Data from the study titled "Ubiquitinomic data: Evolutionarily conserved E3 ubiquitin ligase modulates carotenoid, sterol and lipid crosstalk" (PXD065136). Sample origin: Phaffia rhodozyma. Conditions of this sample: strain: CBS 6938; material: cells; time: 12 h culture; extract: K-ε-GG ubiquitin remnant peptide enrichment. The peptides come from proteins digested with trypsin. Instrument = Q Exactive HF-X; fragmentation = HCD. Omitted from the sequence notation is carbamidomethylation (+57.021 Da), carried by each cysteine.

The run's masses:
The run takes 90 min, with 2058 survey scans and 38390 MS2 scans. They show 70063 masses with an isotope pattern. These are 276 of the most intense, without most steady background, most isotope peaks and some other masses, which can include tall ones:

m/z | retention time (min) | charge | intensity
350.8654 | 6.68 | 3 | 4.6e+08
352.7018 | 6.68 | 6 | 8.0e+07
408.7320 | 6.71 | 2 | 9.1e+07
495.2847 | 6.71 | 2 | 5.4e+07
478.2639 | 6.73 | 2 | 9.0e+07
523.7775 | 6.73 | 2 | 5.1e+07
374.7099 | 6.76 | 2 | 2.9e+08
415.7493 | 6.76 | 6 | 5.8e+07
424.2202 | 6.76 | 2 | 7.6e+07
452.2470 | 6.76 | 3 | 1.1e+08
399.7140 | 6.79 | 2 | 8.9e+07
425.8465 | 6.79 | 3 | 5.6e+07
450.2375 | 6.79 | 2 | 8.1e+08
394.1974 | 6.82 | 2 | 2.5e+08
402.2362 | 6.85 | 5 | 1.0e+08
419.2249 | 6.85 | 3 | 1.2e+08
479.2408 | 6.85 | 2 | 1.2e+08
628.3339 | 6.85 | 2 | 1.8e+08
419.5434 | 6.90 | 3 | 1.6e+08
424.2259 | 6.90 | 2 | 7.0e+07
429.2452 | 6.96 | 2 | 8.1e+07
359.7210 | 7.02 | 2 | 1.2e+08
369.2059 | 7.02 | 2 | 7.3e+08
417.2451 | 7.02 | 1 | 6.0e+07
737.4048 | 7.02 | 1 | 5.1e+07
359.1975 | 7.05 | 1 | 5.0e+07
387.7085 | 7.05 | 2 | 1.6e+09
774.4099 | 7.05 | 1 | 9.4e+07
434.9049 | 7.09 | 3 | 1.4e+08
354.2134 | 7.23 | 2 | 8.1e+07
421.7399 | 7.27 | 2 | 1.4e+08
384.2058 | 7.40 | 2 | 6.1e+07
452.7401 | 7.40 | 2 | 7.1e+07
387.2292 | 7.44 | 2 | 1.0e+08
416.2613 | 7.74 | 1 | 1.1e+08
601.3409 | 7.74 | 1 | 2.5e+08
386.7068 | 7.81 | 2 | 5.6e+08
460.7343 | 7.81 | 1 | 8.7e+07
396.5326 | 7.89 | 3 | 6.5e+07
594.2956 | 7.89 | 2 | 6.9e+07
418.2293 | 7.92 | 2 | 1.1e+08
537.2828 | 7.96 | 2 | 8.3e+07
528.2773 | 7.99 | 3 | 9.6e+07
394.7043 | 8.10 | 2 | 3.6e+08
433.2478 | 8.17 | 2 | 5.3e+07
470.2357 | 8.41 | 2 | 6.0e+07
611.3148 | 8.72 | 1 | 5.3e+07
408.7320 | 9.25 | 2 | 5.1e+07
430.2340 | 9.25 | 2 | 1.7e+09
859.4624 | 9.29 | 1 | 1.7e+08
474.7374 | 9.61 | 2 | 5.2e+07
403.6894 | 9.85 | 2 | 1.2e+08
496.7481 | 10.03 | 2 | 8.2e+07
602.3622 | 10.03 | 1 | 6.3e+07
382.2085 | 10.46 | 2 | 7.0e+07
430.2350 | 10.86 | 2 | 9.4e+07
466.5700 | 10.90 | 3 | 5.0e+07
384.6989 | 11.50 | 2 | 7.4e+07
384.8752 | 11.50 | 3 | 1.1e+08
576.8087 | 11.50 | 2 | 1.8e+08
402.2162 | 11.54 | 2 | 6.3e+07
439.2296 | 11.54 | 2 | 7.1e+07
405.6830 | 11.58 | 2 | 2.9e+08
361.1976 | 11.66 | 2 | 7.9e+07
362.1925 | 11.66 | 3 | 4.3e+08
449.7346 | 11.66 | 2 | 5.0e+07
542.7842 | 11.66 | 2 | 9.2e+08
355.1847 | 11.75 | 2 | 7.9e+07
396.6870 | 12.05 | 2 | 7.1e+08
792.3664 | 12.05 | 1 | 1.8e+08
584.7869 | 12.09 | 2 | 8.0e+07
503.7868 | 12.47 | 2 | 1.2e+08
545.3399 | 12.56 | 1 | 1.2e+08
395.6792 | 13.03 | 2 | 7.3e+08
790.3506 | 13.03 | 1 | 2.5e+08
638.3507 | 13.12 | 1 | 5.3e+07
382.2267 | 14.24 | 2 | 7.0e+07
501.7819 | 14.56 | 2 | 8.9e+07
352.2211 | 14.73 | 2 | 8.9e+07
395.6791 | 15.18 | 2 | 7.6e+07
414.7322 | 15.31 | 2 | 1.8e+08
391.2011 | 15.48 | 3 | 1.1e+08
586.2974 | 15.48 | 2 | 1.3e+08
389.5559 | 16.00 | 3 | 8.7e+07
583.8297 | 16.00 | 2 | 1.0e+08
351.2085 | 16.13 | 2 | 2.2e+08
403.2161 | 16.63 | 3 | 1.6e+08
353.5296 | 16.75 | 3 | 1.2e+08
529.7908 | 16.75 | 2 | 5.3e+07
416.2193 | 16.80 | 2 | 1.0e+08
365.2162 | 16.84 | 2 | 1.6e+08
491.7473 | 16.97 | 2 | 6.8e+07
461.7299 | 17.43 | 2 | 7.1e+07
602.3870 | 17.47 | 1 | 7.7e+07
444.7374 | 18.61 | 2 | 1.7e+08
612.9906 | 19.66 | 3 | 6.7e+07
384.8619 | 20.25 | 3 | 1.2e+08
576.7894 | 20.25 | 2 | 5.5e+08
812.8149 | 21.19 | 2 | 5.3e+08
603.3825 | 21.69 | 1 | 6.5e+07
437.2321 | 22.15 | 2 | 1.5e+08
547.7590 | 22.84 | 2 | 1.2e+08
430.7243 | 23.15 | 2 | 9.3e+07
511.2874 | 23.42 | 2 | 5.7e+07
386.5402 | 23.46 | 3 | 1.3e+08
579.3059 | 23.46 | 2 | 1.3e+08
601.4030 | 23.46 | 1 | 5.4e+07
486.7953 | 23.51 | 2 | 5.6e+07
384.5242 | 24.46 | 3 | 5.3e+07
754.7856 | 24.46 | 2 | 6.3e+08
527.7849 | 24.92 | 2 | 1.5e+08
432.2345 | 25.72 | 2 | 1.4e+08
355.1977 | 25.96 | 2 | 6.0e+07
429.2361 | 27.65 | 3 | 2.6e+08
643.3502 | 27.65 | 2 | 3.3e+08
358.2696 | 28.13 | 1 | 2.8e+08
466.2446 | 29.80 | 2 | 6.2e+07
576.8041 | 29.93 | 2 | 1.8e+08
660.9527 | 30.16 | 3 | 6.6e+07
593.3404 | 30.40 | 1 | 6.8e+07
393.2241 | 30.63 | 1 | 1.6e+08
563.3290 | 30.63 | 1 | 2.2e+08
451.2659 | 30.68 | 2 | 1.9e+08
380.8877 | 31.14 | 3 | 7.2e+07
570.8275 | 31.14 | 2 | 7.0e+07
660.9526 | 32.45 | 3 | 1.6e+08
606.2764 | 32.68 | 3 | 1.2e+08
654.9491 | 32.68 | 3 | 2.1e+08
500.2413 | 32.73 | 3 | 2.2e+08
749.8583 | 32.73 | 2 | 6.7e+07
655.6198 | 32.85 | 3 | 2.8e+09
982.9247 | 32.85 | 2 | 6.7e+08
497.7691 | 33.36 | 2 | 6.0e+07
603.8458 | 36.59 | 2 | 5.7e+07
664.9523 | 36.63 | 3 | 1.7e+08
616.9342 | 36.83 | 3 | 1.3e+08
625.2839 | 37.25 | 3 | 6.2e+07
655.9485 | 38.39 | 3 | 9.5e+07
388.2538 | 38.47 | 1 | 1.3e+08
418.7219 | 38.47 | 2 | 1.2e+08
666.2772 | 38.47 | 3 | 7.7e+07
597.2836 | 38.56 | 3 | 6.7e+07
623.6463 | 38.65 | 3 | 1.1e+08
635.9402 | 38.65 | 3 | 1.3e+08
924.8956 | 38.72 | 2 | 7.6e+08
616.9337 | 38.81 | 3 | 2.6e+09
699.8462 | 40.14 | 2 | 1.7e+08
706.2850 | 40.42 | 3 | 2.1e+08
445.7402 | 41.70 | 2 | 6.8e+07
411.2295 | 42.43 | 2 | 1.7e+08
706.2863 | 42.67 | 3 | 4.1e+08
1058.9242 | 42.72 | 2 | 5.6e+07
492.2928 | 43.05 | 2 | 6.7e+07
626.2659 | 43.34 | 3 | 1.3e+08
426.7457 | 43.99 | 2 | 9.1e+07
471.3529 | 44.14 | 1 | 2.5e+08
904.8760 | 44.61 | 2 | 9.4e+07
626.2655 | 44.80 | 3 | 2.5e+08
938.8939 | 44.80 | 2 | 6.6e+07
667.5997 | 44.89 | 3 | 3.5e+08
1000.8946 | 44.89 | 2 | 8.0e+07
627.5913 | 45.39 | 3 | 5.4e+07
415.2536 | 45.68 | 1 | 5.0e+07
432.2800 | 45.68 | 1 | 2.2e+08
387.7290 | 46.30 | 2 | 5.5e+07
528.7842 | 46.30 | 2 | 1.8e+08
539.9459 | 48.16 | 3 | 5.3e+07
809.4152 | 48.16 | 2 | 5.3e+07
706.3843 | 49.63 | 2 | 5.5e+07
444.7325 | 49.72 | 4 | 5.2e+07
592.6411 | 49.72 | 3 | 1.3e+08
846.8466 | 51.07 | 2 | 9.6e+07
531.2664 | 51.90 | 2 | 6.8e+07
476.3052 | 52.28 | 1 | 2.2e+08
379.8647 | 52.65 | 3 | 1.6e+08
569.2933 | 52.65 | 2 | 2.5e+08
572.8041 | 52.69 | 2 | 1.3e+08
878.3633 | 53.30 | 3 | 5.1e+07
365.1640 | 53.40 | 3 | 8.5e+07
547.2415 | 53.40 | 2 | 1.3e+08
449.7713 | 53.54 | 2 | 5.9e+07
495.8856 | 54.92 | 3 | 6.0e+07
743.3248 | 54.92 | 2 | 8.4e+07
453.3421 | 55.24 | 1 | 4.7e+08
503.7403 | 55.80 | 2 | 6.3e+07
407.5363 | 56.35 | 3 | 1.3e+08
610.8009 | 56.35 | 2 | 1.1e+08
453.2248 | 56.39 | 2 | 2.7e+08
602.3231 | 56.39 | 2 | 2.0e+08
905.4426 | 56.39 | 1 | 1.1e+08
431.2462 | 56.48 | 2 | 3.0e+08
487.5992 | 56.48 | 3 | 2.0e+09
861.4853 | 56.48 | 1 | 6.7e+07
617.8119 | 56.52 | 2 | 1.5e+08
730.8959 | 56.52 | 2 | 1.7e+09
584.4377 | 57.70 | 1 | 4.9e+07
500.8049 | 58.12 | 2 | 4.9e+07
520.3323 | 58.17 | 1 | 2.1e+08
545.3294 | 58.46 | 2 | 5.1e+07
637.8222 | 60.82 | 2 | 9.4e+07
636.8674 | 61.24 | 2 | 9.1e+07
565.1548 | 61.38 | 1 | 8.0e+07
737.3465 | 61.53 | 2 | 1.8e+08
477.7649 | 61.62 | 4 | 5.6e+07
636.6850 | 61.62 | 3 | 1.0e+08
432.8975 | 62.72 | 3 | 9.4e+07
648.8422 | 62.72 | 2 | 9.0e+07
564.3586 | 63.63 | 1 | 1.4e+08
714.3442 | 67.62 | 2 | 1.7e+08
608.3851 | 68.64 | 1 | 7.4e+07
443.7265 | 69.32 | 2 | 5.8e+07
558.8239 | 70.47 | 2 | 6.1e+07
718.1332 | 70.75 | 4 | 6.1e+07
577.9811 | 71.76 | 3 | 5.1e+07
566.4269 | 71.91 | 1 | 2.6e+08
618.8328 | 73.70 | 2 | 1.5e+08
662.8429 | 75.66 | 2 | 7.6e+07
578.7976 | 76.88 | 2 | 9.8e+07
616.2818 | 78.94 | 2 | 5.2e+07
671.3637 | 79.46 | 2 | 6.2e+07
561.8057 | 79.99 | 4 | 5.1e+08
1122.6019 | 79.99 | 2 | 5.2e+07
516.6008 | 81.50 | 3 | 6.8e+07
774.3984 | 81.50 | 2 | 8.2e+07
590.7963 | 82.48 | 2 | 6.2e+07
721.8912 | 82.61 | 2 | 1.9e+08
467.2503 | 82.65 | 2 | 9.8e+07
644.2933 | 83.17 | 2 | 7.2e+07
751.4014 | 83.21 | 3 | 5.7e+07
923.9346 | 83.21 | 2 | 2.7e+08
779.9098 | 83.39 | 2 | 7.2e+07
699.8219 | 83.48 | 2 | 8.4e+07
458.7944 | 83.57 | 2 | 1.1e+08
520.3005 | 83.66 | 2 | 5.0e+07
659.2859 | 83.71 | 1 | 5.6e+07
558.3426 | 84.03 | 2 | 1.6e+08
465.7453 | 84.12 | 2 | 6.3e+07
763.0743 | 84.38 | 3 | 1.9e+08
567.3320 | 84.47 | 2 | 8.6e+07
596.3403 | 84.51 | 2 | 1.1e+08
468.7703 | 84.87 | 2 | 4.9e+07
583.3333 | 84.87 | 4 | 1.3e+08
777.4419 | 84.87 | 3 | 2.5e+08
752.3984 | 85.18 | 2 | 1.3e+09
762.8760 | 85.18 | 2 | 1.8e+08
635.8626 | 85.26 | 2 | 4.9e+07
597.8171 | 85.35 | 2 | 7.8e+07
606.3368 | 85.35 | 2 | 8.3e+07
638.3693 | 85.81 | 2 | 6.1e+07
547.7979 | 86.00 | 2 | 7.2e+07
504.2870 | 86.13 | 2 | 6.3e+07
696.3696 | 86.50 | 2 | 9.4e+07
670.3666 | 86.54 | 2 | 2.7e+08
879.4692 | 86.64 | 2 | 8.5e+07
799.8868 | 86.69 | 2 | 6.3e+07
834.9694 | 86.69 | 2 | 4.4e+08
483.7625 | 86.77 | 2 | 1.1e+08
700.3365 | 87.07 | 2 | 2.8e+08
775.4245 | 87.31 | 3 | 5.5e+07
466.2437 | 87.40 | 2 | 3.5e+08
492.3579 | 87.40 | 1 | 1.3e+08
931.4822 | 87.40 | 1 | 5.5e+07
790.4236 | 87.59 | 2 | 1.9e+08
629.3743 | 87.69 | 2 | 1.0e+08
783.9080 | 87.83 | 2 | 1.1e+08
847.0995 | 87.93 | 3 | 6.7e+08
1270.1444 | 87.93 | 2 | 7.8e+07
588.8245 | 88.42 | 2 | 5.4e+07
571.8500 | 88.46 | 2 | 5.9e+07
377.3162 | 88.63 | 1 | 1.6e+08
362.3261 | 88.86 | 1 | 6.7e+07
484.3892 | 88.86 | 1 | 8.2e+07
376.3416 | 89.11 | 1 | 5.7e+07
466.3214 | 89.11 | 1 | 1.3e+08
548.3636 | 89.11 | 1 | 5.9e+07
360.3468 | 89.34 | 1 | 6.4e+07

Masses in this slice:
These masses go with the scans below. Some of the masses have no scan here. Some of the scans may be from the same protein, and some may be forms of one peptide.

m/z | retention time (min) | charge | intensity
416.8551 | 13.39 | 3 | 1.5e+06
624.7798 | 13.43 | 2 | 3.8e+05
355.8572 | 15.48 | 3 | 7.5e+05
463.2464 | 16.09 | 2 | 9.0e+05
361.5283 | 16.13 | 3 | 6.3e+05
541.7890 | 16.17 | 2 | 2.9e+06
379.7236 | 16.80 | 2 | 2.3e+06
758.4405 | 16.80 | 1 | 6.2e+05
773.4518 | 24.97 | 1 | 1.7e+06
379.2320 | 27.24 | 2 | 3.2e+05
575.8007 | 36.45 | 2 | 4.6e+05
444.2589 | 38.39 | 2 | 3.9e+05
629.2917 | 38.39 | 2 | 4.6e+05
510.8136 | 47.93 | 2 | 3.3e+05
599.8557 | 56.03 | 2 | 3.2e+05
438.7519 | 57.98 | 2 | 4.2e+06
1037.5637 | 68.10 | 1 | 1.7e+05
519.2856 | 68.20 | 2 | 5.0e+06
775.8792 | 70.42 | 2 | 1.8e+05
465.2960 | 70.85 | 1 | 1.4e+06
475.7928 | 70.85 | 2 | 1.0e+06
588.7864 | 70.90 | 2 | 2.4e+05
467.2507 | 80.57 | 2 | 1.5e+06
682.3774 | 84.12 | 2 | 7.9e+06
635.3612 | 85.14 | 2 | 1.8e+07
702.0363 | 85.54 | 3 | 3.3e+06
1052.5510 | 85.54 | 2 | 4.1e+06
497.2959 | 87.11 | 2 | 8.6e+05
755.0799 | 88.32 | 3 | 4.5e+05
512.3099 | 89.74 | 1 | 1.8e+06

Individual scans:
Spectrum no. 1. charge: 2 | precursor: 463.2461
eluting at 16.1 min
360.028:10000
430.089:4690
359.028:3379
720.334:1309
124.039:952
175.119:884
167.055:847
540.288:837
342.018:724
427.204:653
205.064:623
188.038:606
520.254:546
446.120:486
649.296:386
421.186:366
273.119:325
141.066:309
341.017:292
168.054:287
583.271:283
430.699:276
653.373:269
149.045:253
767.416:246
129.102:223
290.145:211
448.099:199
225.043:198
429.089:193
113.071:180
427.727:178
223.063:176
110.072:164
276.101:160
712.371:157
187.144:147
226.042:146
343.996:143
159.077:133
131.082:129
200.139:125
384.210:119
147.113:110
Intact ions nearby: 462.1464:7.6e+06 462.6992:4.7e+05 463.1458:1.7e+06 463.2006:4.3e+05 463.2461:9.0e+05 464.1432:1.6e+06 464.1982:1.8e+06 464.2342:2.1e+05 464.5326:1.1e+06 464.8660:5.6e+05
Labelled peaks:
- 175.119: y1+ +R
- 290.145: y2+ +D
- 427.204: y3+ +H
- 540.288: y4+ +L
- 653.373: y5+ +L
- 767.416: y6+ +N
- 384.210: y6++
- 427.727: y7++ +S
- 159.077: b2+ +AS
- 273.119: b3+ +N
- 141.066: b2-H2O+
- 131.082: a2+
- 110.072: immonium H
Peptide: ASNLLHDR - probable
Another precursor seems to contribute: GM[Oxidation]AEVMDR, 2+, precursor 462.70. Ions: b2+ 205.064, b3+ 276.101, y3+ 421.186, y4+ 520.254, y5+ 649.296, y6+ 720.334

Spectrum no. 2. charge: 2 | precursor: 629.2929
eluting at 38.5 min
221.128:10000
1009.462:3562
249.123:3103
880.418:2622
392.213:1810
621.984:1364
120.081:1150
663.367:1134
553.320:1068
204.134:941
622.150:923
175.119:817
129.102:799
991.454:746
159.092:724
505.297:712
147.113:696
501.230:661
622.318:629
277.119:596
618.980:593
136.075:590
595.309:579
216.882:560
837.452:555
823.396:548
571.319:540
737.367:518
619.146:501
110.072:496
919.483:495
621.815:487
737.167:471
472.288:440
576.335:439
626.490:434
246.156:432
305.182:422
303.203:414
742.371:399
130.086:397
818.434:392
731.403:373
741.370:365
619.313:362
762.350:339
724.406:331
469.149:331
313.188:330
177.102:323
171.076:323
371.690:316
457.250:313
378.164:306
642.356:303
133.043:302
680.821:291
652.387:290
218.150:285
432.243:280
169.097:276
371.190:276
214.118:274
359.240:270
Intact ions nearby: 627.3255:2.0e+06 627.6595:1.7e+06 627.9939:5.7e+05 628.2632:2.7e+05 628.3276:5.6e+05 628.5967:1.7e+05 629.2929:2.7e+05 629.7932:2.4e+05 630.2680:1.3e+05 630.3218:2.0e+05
Labelled peaks:
- 147.113: y1+ +K
- 218.150: y2+ +A
- 305.182: y3+ +S
- 392.213: y4+ +S
- 505.297: y5+ +I
- 576.335: y6+ +A
- 663.367: y7+ +S
- 823.396: y8+ +C
- 880.418: y9+ +G
- 1009.462: y10+ +E
- 249.123: b2+ +TF
- 378.164: b3+ +E
- 129.102: y1-H2O+
- 130.086: y1-NH3+
- 991.454: y10-H2O+
- 221.128: a2+
- 277.119: int FE
- 120.081: immonium F
- 133.043: immonium C(cam)
Peptide: TFEGCSAISSAK - confident

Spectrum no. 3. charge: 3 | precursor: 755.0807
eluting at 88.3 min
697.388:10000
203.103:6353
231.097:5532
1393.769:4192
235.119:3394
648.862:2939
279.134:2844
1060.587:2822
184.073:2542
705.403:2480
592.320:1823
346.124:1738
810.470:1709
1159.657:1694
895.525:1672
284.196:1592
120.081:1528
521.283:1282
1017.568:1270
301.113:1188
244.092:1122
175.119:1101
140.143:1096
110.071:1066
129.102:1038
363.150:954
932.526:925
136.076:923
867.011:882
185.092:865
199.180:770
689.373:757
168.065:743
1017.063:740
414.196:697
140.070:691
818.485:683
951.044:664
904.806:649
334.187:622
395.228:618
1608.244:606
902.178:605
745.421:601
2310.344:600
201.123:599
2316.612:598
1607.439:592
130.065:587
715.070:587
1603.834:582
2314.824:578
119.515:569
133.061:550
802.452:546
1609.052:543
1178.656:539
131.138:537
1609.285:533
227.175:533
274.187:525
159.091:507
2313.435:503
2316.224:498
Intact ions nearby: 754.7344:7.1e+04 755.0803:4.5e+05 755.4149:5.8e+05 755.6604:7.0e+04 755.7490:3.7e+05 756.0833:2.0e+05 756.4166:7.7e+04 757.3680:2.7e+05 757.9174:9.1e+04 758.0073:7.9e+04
Labelled peaks:
- 175.119: y1+ +R
- 521.283: y4+ +FAQ
- 592.320: y5+ +A
- 705.403: y6+ +L
- 818.485: y7+ +I
- 932.526: y8+ +N
- 1060.587: y9+ +Q
- 1159.657: y10+ +V
- 648.862: y11++ +H
- 1393.769: y12+ +P
- 697.388: y12++
- 810.470: y14++ +LL
- 867.011: y15++ +L
- 895.525: y16++ +G
- 1017.063: y18++ +DQ
- 231.097: b2+ +TE
- 346.124: b3+ +D
- 745.421: y13-NH3++
- 951.044: y17-NH3++
- 203.103: a2+
- 199.180: int LL-CO
- 227.175: int LL
- 235.119: int PH
- 244.092: int DQ
- 284.196: int GLL
- 301.113: int DQG
- 334.187: int PHV
- 414.196: int DQGL
- 689.373: int PHVQNI
- 110.071: immonium H
- 120.081: immonium F
- 1017.568: y18++ isotope
Peptide: TEDQGLLLPHVQNILAFAQR - confident

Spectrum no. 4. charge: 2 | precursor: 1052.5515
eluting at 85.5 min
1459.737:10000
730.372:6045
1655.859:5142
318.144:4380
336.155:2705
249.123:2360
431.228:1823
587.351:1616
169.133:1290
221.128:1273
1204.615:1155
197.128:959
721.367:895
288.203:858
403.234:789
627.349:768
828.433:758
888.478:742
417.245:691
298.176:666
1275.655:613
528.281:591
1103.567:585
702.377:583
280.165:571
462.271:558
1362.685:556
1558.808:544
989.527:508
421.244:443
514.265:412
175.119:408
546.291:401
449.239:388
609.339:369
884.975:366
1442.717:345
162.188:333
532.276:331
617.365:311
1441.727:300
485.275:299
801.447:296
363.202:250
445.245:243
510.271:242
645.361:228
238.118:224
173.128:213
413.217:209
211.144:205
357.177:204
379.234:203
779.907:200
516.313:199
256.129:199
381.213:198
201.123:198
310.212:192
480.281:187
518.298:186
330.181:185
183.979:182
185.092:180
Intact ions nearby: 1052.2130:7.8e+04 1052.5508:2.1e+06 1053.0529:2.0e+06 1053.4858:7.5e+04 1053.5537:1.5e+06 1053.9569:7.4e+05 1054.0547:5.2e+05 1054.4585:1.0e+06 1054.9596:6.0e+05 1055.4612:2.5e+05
Labelled peaks:
- 175.119: y1+ +R
- 288.203: y2+ +I
- 417.245: y3+ +E
- 516.313: y4+ +V
- 587.351: y5+ +A
- 702.377: y6+ +D
- 801.447: y7+ +V
- 888.478: y8+ +S
- 989.527: y9+ +T
- 1103.567: y10+ +N
- 1204.615: y11+ +T
- 1275.655: y12+ +A
- 1362.685: y13+ +S
- 1459.737: y14+ +P
- 730.372: y14++
- 1558.808: y15+ +V
- 779.907: y15++
- 1655.859: y16+ +P
- 828.433: y16++
- 884.975: y17++ +L
- 249.123: b2+ +TF
- 336.155: b3+ +S
- 449.239: b4+ +L
- 546.291: b5+ +P
- 645.361: b6+ +V
- 1441.727: y14-H2O+
- 1442.717: y14-NH3+
- 721.367: y14-H2O++
- 318.144: b3-H2O+
- 431.228: b4-H2O+
- 528.281: b5-H2O+
- 627.349: b6-H2O+
- 221.128: a2+
- 421.244: a4+
- 518.298: a5+
- 617.365: a6+
- 169.133: int PV-CO
- 173.128: int SL-CO
- 185.092: int PS
- 197.128: int PV
- 201.123: int SL
- 211.144: int LP
- 238.118: int PSA-H2O
- 256.129: int PSA
- 280.165: int SLP-H2O
- 298.176: int SLP
- 310.212: int LPV
- 357.177: int PSAT
- 381.213: int PVPS
- 445.245: int FSLP
Peptide: TFSLPVPSATNTSVDAVEIR - confident

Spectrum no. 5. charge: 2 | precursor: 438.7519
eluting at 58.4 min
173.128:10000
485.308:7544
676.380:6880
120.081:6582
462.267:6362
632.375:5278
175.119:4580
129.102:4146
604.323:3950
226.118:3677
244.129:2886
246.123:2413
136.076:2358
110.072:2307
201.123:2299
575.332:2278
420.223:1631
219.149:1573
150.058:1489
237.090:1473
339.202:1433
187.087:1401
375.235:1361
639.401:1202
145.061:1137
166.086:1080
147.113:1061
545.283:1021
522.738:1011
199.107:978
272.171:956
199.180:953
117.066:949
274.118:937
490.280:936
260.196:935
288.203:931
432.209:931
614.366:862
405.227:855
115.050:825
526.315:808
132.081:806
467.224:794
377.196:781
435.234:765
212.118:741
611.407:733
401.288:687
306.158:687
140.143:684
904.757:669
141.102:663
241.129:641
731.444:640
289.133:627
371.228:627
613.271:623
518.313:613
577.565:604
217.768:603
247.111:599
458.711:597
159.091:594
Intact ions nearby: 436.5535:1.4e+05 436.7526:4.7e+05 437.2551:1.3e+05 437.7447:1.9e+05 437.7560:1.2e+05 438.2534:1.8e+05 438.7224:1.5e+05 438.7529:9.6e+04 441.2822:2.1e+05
Labelled peaks:
- 175.119: y1+ +R
- 306.158: y2+ +M
- 405.227: y3+ +V
- 518.313: y4+ +L
- 575.332: y5+ +G
- 676.380: y6+ +T
- 201.123: b2+ +SI
- 289.133: y2-NH3+
- 173.128: a2+
- 371.228: int TGLV
Peptide: SITGLVMR - probable

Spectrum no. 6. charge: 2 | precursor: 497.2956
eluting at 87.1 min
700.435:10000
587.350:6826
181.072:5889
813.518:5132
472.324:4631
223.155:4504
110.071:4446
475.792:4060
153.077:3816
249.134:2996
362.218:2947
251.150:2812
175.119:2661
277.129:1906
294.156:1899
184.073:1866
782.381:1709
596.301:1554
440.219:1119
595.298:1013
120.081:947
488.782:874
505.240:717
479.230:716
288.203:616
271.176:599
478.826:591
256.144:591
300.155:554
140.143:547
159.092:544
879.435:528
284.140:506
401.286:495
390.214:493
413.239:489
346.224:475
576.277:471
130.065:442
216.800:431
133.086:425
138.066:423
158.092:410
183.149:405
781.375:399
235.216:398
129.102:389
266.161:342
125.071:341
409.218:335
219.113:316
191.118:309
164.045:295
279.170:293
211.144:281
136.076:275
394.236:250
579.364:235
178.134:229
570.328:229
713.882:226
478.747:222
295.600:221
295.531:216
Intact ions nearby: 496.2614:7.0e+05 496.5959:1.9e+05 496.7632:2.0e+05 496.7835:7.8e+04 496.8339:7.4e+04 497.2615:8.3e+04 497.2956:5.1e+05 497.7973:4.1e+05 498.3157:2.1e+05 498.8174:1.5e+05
Labelled peaks:
- 175.119: y1+ +R
- 288.203: y2+ +L
- 401.286: y3+ +L
- 472.324: y4+ +A
- 587.350: y5+ +D
- 700.435: y6+ +L
- 813.518: y7+ +I
- 181.072: b1+ +[Carbamyl]-H
- 294.156: b2+ +I
- 158.092: y1-NH3+
- 271.176: y2-NH3+
- 570.328: y5-NH3+
- 153.077: a1+
- 266.161: a2+
- 488.782: p-NH3++
- 300.155: int LDA
- 413.239: int ILDA
- 110.071: immonium H
Peptide: [Carbamyl]-HILDALLR - probable

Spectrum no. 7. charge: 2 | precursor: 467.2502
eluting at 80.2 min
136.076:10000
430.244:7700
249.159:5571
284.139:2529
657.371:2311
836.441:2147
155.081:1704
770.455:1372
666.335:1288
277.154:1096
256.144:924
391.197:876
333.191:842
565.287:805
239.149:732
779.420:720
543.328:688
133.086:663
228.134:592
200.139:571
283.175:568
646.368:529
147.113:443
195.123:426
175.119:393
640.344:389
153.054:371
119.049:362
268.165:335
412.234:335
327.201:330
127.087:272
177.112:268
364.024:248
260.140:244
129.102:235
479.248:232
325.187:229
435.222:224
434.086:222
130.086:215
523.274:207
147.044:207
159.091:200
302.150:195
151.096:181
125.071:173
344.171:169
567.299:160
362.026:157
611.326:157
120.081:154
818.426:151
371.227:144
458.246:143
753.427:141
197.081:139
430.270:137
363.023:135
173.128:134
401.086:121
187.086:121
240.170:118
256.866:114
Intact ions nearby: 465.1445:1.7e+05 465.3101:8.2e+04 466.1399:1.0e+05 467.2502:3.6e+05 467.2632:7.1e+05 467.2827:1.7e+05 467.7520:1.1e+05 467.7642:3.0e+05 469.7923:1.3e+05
Labelled peaks:
- 175.119: y1+ +R
- 565.287: y4+ +GFW
- 666.335: y5+ +T
- 779.420: y6+ +L
- 836.441: y7+ +G
- 155.081: b2+ +PG
- 268.165: b3+ +L
- 344.171: y2-NH3+
- 818.426: y7-H2O+
- 127.087: a2+
- 240.170: a3+
- 458.246: p-H2O++
- 120.081: immonium F
- 159.091: immonium W
Peptide: PGLTGFWR - confident

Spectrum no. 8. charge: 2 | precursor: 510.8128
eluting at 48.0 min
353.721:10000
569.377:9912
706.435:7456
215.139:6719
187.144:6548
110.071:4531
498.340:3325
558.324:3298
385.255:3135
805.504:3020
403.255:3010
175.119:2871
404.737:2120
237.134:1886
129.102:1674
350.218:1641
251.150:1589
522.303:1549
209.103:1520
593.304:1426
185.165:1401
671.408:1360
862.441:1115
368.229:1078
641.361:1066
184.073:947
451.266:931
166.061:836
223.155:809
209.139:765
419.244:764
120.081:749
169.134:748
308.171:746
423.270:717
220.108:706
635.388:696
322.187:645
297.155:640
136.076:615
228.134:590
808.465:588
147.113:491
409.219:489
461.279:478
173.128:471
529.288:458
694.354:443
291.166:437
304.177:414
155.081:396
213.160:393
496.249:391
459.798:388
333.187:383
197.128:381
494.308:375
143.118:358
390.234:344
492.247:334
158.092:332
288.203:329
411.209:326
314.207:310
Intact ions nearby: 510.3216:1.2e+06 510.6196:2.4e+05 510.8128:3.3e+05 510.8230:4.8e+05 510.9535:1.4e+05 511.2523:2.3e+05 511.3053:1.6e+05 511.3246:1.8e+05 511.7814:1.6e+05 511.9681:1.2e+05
Labelled peaks:
- 147.113: y1+ +K
- 291.166: y3+ +GS
- 390.234: y4+ +V
- 558.324: y6+ +PA
- 671.408: y7+ +L
- 808.465: y8+ +H
- 404.737: y8++
- 213.160: b2+ +VL
- 350.218: b3+ +H
- 129.102: y1-H2O+
- 185.165: a2+
- 110.071: immonium H
Peptide: VLHLPAVGSK - confident
Another precursor seems to contribute: TLVHAIPIR, 2+, precursor 510.32. Ions: y1+ 175.119, b2+ 215.139, y2+ 288.203, b3+ 314.207, y3+ 385.255, b4+ 451.266, y4+ 498.340, b5+ 522.303, y5+ 569.377, b6+ 635.388, y6+ 706.435, y7+ 805.504

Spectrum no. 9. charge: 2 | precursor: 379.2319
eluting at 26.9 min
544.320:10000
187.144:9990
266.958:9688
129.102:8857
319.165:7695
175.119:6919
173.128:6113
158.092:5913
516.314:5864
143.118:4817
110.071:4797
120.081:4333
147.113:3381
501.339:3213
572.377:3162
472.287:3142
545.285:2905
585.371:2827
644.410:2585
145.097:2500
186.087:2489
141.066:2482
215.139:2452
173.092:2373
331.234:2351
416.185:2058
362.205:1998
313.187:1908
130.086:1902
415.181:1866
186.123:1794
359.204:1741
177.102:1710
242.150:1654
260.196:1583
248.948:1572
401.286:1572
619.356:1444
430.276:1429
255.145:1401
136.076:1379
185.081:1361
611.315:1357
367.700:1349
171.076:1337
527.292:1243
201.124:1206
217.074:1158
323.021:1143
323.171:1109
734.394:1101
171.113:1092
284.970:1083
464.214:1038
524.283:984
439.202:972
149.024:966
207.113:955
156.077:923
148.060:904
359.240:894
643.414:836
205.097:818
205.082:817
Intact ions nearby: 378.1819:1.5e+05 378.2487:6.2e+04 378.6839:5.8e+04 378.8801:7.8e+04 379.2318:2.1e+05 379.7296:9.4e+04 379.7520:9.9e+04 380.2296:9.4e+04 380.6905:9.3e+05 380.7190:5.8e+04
Labelled peaks:
- 147.113: y1+ +K
- 260.196: y2+ +I
- 331.234: y3+ +A
- 501.339: y5+ +GL
- 572.377: y6+ +A
- 643.414: y7+ +A
- 186.087: b2+ +NA
- 129.102: y1-H2O+
- 130.086: y1-NH3+
- 158.092: a2+
Peptide: NAAGLAIK - probable

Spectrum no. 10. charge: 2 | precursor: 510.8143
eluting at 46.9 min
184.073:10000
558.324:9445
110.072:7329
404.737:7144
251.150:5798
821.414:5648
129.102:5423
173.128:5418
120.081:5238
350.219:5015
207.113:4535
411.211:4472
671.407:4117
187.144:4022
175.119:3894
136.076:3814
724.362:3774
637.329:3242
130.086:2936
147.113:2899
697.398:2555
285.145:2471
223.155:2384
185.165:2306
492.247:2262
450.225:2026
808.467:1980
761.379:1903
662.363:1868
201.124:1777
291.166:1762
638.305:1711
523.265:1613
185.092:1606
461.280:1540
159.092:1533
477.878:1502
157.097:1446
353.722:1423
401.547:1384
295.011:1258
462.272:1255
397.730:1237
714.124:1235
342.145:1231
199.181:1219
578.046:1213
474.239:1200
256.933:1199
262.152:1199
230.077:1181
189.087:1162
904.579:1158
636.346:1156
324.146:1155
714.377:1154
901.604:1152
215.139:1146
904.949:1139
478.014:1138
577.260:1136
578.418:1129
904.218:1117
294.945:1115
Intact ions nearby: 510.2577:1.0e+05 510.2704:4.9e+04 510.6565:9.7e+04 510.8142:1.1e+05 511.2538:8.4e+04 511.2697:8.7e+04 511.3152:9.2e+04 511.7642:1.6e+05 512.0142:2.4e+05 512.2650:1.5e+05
The same precursor as scan 8. The peaks in common include scan 8's b3+, y1+, y3+, y6+, y7+, y8+ and y8++.
Labelled peaks:
- 147.113: y1+ +K
- 291.166: y3+ +GS
- 558.324: y6+ +PAV
- 671.407: y7+ +L
- 808.467: y8+ +H
- 404.737: y8++
- 350.219: b3+ +VLH
- 129.102: y1-H2O+
- 130.086: y1-NH3+
- 185.165: a2+
- 110.072: immonium H
Peptide: VLHLPAVGSK - confident

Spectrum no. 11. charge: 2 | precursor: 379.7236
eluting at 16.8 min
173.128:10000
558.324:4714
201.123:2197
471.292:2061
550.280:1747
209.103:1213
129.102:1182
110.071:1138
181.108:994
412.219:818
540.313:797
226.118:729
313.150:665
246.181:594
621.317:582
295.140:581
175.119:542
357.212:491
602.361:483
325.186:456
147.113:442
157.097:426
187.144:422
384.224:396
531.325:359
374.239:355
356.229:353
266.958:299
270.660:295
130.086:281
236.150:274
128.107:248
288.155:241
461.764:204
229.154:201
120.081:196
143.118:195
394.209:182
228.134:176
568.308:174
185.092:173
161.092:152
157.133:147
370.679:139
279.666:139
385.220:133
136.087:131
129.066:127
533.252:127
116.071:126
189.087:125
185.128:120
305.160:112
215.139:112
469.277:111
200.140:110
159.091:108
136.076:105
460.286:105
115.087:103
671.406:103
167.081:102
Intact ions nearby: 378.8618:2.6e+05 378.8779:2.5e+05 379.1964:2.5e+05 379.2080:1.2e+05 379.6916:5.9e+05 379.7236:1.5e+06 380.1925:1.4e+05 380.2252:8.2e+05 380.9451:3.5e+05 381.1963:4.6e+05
Labelled peaks:
- 147.113: y1+ +K
- 246.181: y2+ +V
- 374.239: y3+ +Q
- 471.292: y4+ +P
- 236.150: y4++
- 558.324: y5+ +S
- 279.666: y5++
- 671.406: y6+ +L
- 201.123: b2+ +SL
- 288.155: b3+ +S
- 129.102: y1-H2O+
- 130.086: y1-NH3+
- 229.154: y2-NH3+
- 356.229: y3-H2O+
- 357.212: y3-NH3+
- 540.313: y5-H2O+
- 270.660: y5-H2O++
- 173.128: a2+
- 157.097: int SP-CO
- 167.081: int SP-H2O
- 185.092: int SP
- 200.140: int QV-CO
- 226.118: int PQ
- 228.134: int QV
- 295.140: int SPQ-H2O
- 313.150: int SPQ
- 325.186: int PQV
- 412.219: int SPQV
Peptide: SLSPQVK - confident

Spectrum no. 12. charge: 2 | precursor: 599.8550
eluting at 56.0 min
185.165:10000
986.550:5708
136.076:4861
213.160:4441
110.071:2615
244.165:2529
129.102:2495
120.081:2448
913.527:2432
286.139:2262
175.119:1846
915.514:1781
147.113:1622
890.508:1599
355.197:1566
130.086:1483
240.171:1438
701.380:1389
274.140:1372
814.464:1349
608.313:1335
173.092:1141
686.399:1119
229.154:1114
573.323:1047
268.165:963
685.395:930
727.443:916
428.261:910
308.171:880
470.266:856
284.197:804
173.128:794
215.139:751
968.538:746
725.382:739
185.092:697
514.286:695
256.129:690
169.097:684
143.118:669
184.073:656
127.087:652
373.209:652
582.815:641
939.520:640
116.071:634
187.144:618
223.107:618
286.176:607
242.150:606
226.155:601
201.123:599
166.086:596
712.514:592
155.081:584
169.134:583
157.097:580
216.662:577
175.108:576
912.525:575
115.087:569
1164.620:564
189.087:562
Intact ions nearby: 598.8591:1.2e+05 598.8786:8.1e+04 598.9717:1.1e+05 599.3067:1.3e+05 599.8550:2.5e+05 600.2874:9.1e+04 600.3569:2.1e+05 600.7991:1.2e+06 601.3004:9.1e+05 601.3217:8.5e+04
Labelled peaks:
- 147.113: y1+ +K
- 244.165: y2+ +P
- 373.209: y3+ +E
- 573.323: y5+ +TV
- 701.380: y6+ +Q
- 814.464: y7+ +L
- 915.514: y8+ +T
- 986.550: y9+ +A
- 213.160: b2+ +LV
- 284.197: b3+ +A
- 129.102: y1-H2O+
- 130.086: y1-NH3+
- 226.155: y2-H2O+
- 355.197: y3-H2O+
- 968.538: y9-H2O+
- 185.165: a2+
- 155.081: int AT-H2O
- 173.092: int AT
- 173.128: int TV-CO
- 187.144: int TL-CO
- 201.123: int TV
- 215.139: int TL
- 242.150: int LQ
- 268.165: int ATL-H2O
- 286.176: int ATL
Peptide: LVATLQTVEPK - confident

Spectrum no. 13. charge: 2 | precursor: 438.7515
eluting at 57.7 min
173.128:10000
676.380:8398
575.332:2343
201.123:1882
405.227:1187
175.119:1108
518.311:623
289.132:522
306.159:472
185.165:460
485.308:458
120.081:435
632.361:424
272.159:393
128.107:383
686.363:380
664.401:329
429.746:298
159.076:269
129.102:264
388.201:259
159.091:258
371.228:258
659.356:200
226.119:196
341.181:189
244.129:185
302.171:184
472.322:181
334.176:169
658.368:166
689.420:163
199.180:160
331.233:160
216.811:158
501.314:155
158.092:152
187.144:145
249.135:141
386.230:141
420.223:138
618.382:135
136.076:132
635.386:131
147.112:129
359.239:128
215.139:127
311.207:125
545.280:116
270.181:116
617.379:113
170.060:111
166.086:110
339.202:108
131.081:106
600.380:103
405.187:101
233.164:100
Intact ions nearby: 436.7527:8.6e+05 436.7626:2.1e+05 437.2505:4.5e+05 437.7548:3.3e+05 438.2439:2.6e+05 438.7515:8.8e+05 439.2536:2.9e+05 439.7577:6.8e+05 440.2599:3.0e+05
Same precursor as scan 5. Shared peaks include scan 5's b2+, y1+, y2+, y3+, y4+, y5+ and y6+.
Labelled peaks:
- 175.119: y1+ +R
- 306.159: y2+ +M
- 405.227: y3+ +V
- 518.311: y4+ +L
- 575.332: y5+ +G
- 676.380: y6+ +T
- 201.123: b2+ +SI
- 302.171: b3+ +T
- 158.092: y1-NH3+
- 289.132: y2-NH3+
- 388.201: y3-NH3+
- 658.368: y6-H2O+
- 659.356: y6-NH3+
- 386.230: y7-H2O++
- 341.181: b4-H2O+
- 173.128: a2+
- 429.746: p-H2O++
- 131.081: int TG-CO
- 159.076: int TG
- 187.144: int IT-CO
- 215.139: int IT
- 270.181: int GLV
- 272.159: int ITG
- 371.228: int TGLV
Peptide: SITGLVMR - confident

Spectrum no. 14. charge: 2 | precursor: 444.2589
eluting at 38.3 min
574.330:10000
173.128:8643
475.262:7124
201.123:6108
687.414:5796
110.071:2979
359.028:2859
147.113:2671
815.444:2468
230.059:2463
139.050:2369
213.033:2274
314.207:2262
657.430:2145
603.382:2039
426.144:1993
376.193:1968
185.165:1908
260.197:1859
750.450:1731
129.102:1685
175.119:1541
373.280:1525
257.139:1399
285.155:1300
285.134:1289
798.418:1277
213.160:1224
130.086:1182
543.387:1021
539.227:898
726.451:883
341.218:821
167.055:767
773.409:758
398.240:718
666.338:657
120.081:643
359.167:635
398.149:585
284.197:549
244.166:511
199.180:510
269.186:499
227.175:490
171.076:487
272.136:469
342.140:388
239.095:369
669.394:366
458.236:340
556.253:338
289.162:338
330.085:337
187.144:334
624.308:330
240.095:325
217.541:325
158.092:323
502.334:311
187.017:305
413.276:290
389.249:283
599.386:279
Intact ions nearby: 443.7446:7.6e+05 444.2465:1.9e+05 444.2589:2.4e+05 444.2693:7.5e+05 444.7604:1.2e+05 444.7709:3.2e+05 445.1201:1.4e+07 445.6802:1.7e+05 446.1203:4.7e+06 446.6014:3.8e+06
Labelled peaks:
- 175.119: y1+ +R
- 502.334: y4+ +TLL
- 603.382: y5+ +T
- 750.450: y6+ +F
- 285.134: b2+ +HF
- 158.092: y1-NH3+
- 257.139: a2+
- 110.071: immonium H
- 120.081: immonium F
Peptide: HFTTLLR - likely
Another precursor seems to contribute: SLIVVSNR, 2+, precursor 444.27. Ions: b2+ 201.123, y2+ 289.162, b3+ 314.207, y3+ 376.193, b4+ 413.276, y4+ 475.262, y5+ 574.330, y6+ 687.414

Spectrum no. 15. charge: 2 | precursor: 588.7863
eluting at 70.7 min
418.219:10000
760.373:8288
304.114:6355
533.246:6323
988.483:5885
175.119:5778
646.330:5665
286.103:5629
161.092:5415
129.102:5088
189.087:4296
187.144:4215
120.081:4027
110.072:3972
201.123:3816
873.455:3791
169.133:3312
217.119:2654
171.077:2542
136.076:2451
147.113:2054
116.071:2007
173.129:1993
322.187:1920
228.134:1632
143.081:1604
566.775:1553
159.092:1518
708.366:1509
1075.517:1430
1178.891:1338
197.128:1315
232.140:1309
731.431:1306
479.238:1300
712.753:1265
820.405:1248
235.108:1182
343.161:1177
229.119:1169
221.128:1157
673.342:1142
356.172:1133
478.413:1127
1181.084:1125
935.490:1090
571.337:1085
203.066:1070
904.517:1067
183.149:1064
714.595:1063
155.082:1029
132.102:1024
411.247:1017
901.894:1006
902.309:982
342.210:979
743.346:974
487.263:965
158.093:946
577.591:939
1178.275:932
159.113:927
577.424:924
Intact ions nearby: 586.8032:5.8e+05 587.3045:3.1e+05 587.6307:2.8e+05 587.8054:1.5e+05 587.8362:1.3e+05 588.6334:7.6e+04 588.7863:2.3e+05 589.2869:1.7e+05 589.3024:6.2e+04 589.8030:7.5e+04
Labelled peaks:
- 175.119: y1+ +R
- 418.219: y3+ +GW
- 533.246: y4+ +D
- 646.330: y5+ +L
- 760.373: y6+ +N
- 873.455: y7+ +L
- 988.483: y8+ +D
- 1075.517: y9+ +S
- 189.087: b2+ +TS
- 304.114: b3+ +D
- 158.093: y1-NH3+
- 743.346: y6-NH3+
- 171.077: b2-H2O+
- 286.103: b3-H2O+
- 161.092: a2+
- 201.123: int DL-CO
- 203.066: int SD
- 228.134: int LN
- 229.119: int DL
- 343.161: int DLN
- 159.092: immonium W
Peptide: TSDLNLDGWR - confident

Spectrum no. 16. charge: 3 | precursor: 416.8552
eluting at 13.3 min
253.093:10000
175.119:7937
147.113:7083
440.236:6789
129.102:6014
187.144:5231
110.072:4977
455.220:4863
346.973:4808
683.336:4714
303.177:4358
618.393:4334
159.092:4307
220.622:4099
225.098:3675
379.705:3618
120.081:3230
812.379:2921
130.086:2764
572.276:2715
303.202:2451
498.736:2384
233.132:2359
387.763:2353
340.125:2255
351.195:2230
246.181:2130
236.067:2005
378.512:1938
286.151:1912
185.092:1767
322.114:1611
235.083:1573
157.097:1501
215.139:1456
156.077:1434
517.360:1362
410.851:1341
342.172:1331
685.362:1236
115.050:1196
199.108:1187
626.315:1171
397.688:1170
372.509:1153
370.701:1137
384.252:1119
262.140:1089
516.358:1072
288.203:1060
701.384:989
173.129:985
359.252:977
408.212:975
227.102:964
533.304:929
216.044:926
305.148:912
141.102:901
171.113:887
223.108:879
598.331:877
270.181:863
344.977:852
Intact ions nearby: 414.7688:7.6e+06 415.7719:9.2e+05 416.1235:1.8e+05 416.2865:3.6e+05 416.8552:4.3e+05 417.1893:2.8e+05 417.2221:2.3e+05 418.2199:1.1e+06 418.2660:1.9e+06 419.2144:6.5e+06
Labelled peaks:
- 175.119: y1+ +R
- 303.177: y2+ +Q
- 440.236: y3+ +H
- 220.622: y3++
- 626.315: y4+ +W
- 683.336: y5+ +G
- 342.172: y5++
- 812.379: y6+ +E
- 455.220: y7++ +P
- 498.736: y8++ +S
- 378.512: y9+++ +H
- 253.093: b2+ +DH
- 340.125: b3+ +S
- 286.151: y2-NH3+
- 305.148: y4-NH3++
- 397.688: y6-H2O++
- 235.083: b2-H2O+
- 322.114: b3-H2O+
- 225.098: a2+
- 410.851: p-H2O+++
- 157.097: int SP-CO
- 185.092: int SP
- 199.108: int PE-CO
- 227.102: int PE
- 110.072: immonium H
- 159.092: immonium W
Peptide: DHSPEGWHQR - confident

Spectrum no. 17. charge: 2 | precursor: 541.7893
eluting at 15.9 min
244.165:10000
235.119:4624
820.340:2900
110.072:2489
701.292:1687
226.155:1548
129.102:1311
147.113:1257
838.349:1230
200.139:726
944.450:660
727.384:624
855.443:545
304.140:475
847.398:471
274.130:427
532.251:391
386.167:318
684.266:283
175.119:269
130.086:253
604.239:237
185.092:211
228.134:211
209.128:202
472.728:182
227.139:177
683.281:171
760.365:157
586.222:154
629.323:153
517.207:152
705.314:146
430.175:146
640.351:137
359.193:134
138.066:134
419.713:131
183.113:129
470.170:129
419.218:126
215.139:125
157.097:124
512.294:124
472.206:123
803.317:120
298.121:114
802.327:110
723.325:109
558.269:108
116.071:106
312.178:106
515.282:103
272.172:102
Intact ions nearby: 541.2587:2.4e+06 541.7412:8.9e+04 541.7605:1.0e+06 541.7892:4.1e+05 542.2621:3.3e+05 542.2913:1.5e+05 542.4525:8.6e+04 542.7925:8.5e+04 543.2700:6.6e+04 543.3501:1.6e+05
Labelled peaks:
- 175.119: y1+ +R
- 312.178: y2+ +H
- 512.294: y4+ +SL
- 640.351: y5+ +Q
- 727.384: y6+ +S
- 855.443: y7+ +Q
- 228.134: b2+ +NL
- 419.218: y7-H2O++
- 419.713: y7-NH3++
- 200.139: a2+
- 110.072: immonium H
Peptide: NLQSQSLHR - probable

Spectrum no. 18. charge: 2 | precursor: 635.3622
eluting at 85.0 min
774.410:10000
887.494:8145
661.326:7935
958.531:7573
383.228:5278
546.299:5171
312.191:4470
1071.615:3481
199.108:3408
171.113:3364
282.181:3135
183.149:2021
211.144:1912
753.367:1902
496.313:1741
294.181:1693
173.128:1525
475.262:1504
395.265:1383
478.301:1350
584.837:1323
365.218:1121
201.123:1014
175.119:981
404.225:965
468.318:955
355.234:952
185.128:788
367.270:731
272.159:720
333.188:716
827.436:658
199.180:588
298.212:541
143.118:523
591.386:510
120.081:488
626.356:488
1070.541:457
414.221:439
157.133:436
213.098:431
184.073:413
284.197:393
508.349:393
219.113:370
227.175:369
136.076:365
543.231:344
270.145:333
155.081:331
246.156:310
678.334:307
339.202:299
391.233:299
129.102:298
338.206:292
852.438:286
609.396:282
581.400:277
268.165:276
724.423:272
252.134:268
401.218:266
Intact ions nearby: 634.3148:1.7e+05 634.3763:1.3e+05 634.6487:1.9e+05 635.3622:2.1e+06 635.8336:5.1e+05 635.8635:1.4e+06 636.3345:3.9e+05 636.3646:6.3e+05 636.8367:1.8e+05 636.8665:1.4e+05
Labelled peaks:
- 175.119: y1+ +R
- 246.156: y2+ +A
- 333.188: y3+ +S
- 404.225: y4+ +A
- 475.262: y5+ +A
- 546.299: y6+ +A
- 661.326: y7+ +D
- 774.410: y8+ +L
- 887.494: y9+ +L
- 958.531: y10+ +A
- 1071.615: y11+ +L
- 584.837: y12++ +P
- 199.108: b2+ +TP
- 312.191: b3+ +L
- 383.228: b4+ +A
- 496.313: b5+ +L
- 609.396: b6+ +L
- 724.423: b7+ +D
- 294.181: b3-H2O+
- 365.218: b4-H2O+
- 478.301: b5-H2O+
- 591.386: b6-H2O+
- 171.113: a2+
- 284.197: a3+
- 355.234: a4+
- 468.318: a5+
- 581.400: a6+
- 626.356: p-H2O++
- 157.133: int LA-CO
- 183.149: int PL-CO
- 185.128: int LA
- 199.180: int LL-CO
- 211.144: int PL
- 227.175: int LL
- 282.181: int PLA
- 298.212: int LAL
- 395.265: int PLAL
- 508.349: int PLALL
Peptide: TPLALLDAAASAR - confident

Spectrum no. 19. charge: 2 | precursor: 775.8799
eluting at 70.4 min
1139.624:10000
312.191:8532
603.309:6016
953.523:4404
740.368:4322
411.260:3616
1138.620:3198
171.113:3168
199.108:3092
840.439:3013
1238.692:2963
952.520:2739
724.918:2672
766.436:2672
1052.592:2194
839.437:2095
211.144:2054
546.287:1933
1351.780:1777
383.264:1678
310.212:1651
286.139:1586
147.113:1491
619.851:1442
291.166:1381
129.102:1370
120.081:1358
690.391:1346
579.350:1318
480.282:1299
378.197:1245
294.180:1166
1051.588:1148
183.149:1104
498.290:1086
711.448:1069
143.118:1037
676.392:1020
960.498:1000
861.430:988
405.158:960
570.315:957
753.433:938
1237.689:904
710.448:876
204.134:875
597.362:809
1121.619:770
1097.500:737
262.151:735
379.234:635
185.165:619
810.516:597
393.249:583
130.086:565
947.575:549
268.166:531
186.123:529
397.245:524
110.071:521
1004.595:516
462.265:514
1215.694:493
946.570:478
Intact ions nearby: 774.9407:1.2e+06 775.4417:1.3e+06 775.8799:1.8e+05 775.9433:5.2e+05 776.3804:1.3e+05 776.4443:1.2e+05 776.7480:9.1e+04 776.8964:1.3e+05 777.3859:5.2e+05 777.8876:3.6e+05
Labelled peaks:
- 147.113: y1+ +K
- 861.430: y8+
- 960.498: y9+ +V
- 405.158: b3+ +CPF
- 129.102: y1-H2O+
- 130.086: y1-NH3+
- 120.081: immonium F
Peptide: CPFSVVGVATEEQK - probable
Another precursor seems to contribute: TPLVSVLVHGPASSGK, 2+, precursor 774.94. Ions: b2+ 199.108, y2+ 204.134, y3+ 291.166, b3+ 312.191, y4+ 378.197, b4+ 411.260, b5+ 498.290, y6+ 546.287, b6+ 597.362, y7+ 603.309, b7+ 710.448, y8+ 740.368, y9+ 839.437, b9+ 946.570, y10+ 952.520, y11+ 1051.588, y12+ 1138.620, y13+ 1237.689

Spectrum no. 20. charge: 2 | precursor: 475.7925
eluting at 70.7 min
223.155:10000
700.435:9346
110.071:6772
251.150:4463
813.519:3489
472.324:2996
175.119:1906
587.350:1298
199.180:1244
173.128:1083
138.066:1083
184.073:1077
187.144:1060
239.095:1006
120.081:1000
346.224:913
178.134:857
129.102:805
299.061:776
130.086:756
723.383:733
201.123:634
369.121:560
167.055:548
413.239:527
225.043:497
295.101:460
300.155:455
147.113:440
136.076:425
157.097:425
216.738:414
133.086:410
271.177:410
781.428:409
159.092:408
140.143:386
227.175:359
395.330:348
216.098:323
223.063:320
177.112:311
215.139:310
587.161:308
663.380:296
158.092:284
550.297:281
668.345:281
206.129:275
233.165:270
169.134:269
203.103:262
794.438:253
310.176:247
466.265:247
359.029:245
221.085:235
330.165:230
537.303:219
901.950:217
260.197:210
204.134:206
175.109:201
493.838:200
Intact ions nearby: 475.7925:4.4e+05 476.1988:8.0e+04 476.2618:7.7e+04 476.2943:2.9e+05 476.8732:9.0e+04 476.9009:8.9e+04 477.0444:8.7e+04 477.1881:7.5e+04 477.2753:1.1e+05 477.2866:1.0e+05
Compared with scan 6, the neutral mass is about 43.01 Da lighter. Recurring here: scan 6's y1+, y4+, y5+, y6+ and y7+. Moved by the same mass: scan 6's b2+ to 251.150.
Labelled peaks:
- 175.119: y1+ +R
- 472.324: y4+ +ALL
- 587.350: y5+ +D
- 700.435: y6+ +L
- 813.519: y7+ +I
- 251.150: b2+ +HI
- 550.297: b5+ +LDA
- 663.380: b6+ +L
- 158.092: y1-NH3+
- 271.177: y2-NH3+
- 346.224: b3-H2O+
- 223.155: a2+
- 199.180: int IL-CO
- 227.175: int IL
- 300.155: int LDA
- 413.239: int ILDA
- 110.071: immonium H
Peptide: HILDALLR - confident

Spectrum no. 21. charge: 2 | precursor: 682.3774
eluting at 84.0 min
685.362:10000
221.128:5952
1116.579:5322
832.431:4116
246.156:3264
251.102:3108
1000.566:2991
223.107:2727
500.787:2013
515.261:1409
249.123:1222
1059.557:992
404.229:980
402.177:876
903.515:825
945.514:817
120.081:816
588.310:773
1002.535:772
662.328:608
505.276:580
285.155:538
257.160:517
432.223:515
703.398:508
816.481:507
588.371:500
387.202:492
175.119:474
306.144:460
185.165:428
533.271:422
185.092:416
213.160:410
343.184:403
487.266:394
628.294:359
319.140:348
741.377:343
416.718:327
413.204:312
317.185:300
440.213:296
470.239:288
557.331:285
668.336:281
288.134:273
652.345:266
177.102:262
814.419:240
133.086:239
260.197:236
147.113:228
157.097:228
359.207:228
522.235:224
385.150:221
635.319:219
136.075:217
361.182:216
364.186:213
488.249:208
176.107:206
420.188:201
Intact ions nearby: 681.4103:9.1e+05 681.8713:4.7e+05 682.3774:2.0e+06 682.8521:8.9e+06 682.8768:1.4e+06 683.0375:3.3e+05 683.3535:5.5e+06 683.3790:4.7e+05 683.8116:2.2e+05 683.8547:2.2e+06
Labelled peaks:
- 147.113: y1+ +K
- 260.197: y2+ +L
- 588.371: y6+
- 703.398: y7+ +D
- 816.481: y8+ +L
- 903.515: y9+ +S
- 1000.566: y10+ +P
- 500.787: y10++
- 557.331: y11++ +L
- 251.102: b2+ +SY
- 364.186: b3+ +L
- 223.107: a2+
- 413.204: int PSLD
- 136.075: immonium Y
Peptide: SYLPSLDSGAILK - confident
Another precursor seems to contribute: TFGGGLFPGGIDAR, 2+, precursor 682.85. Ions: y1+ 175.119, y2+ 246.156, b2+ 249.123, b3+ 306.144, y3+ 361.182, b5+ 420.188, b6+ 533.271, y6+ 588.310, y7+ 685.362, y8+ 832.431, y9+ 945.514, y10+ 1002.535, y11+ 1059.557, y12+ 1116.579

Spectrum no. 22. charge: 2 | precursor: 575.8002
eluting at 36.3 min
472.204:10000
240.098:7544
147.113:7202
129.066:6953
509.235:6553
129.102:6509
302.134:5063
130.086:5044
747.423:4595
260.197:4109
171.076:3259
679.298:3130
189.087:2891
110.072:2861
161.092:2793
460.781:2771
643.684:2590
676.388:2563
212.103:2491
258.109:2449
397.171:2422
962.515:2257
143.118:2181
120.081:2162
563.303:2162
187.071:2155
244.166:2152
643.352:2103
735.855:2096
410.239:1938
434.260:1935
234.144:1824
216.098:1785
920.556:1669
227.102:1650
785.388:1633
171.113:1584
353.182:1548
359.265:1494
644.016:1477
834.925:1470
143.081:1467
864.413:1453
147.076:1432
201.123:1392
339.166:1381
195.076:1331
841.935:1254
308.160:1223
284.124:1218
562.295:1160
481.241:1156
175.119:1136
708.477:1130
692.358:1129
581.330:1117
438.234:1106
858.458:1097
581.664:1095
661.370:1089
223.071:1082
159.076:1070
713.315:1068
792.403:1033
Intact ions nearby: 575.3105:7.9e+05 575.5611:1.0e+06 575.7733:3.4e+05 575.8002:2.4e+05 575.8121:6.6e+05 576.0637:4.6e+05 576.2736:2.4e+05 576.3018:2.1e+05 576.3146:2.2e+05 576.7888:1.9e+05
Labelled peaks:
- 147.113: y1+ +K
- 234.144: y2+ +S
- 434.260: y4+ +SL
- 563.303: y5+ +E
- 676.388: y6+ +L
- 747.423: y7+ +A
- 962.515: y9+ +SQ
- 189.087: b2+ +TS
- 129.102: y1-H2O+
- 130.086: y1-NH3+
- 858.458: y8-NH3+
- 171.076: b2-H2O+
- 258.109: b3-H2O+
- 161.092: a2+
Peptide: TSSQALESLSK - confident

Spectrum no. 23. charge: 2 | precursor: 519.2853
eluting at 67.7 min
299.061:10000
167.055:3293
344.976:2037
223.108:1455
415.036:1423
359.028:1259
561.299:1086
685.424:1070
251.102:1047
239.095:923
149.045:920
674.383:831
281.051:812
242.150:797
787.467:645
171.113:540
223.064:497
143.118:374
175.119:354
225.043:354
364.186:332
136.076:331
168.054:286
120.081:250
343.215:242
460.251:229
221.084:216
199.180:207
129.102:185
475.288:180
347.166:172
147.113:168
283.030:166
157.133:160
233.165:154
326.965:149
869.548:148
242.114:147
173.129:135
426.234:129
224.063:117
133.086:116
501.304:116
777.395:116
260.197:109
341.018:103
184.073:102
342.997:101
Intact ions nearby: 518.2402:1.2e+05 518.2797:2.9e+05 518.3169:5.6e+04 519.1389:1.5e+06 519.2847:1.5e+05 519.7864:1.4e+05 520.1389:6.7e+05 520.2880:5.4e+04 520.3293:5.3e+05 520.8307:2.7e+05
Labelled peaks:
- 175.119: y1+ +R
- 347.166: y3+ +GD
- 460.251: y4+ +I
- 561.299: y5+ +T
- 674.383: y6+ +I
- 787.467: y7+ +L
- 251.102: b2+ +SY
- 364.186: b3+ +L
- 223.108: a2+
- 136.076: immonium Y
Peptide: SYLITIGDR - confident

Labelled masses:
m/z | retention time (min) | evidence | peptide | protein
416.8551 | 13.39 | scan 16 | DHSPEGWHQR | Importin-95 (A0A0F7SRJ2)
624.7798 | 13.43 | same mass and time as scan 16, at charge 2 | DHSPEGWHQR | Importin-95 (A0A0F7SRJ2)
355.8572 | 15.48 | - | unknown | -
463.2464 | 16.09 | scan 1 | ASNLLHDR | Phosphoribosylformylglycinamidine synthase (A0A0F7SFA4)
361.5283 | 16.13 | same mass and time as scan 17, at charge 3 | NLQSQSLHR | Importin-95 (A0A0F7SRJ2)
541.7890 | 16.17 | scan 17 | NLQSQSLHR | Importin-95 (A0A0F7SRJ2)
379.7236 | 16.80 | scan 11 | SLSPQVK | Importin-95 (A0A0F7SRJ2)
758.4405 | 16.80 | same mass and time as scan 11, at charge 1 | SLSPQVK | Importin-95 (A0A0F7SRJ2)
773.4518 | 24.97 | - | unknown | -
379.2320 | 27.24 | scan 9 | NAAGLAIK | Importin-95 (A0A0F7SRJ2)
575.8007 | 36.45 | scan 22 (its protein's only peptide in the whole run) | TSSQALESLSK | Uncharacterized protein (A0A0F7SSI9) (rests on one peptide)
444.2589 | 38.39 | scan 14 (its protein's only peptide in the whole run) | HFTTLLR (uncertain) | Checkpoint 9-1-1 complex, RAD1 component (A0A0F7SQS1), if the peptide is right (rests on one peptide)
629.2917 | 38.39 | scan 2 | TFEGCSAISSAK | Phosphoribosylformylglycinamidine synthase (A0A0F7SFA4)
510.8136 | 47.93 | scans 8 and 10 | VLHLPAVGSK | Phosphoribosylformylglycinamidine synthase (A0A0F7SFA4)
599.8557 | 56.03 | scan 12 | LVATLQTVEPK | Phosphoribosylformylglycinamidine synthase (A0A0F7SFA4)
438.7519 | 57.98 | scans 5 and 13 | SITGLVMR | Phosphoribosylformylglycinamidine synthase (A0A0F7SFA4)
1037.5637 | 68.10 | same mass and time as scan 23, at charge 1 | SYLITIGDR | Phosphoribosylformylglycinamidine synthase (A0A0F7SFA4)
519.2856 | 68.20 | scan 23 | SYLITIGDR | Phosphoribosylformylglycinamidine synthase (A0A0F7SFA4)
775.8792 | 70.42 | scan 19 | CPFSVVGVATEEQK | Phosphoribosylformylglycinamidine synthase (A0A0F7SFA4)
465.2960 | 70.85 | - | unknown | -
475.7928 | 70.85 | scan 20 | HILDALLR | Phosphoribosylformylglycinamidine synthase (A0A0F7SFA4)
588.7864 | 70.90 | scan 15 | TSDLNLDGWR | Phosphoribosylformylglycinamidine synthase (A0A0F7SFA4)
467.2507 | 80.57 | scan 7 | PGLTGFWR | Phosphoribosylformylglycinamidine synthase (A0A0F7SFA4)
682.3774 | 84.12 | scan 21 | SYLPSLDSGAILK | Phosphoribosylformylglycinamidine synthase (A0A0F7SFA4)
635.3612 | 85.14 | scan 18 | TPLALLDAAASAR | Phosphoribosylformylglycinamidine synthase (A0A0F7SFA4)
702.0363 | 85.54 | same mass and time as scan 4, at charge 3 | TFSLPVPSATNTSVDAVEIR | Phosphoribosylformylglycinamidine synthase (A0A0F7SFA4)
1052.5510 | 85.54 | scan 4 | TFSLPVPSATNTSVDAVEIR | Phosphoribosylformylglycinamidine synthase (A0A0F7SFA4)
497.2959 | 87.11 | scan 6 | [Carbamyl]-HILDALLR | Phosphoribosylformylglycinamidine synthase (A0A0F7SFA4)
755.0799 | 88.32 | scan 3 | TEDQGLLLPHVQNILAFAQR | Importin-95 (A0A0F7SRJ2)
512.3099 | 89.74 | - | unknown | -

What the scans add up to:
- Scans 1, 2, 4, 5, 6, 7, 8, 10, 12, 13, 15, 18, 19, 20, 21 and 23: 13 peptides of Phosphoribosylformylglycinamidine synthase (A0A0F7SFA4, Phaffia rhodozyma). These scans cover residues 44-55, 59-69, 101-108, 181-188, 425-434, 479-506, 676-689, 736-748, 754-780 and 818-830 of its 1435 residues.
- Scans 3, 9, 11, 16 and 17: 5 peptides of Importin-95 (A0A0F7SRJ2, Phaffia rhodozyma). These scans cover residues 55-62, 82-88, 377-386, 699-707 and 778-797 of its 869 residues.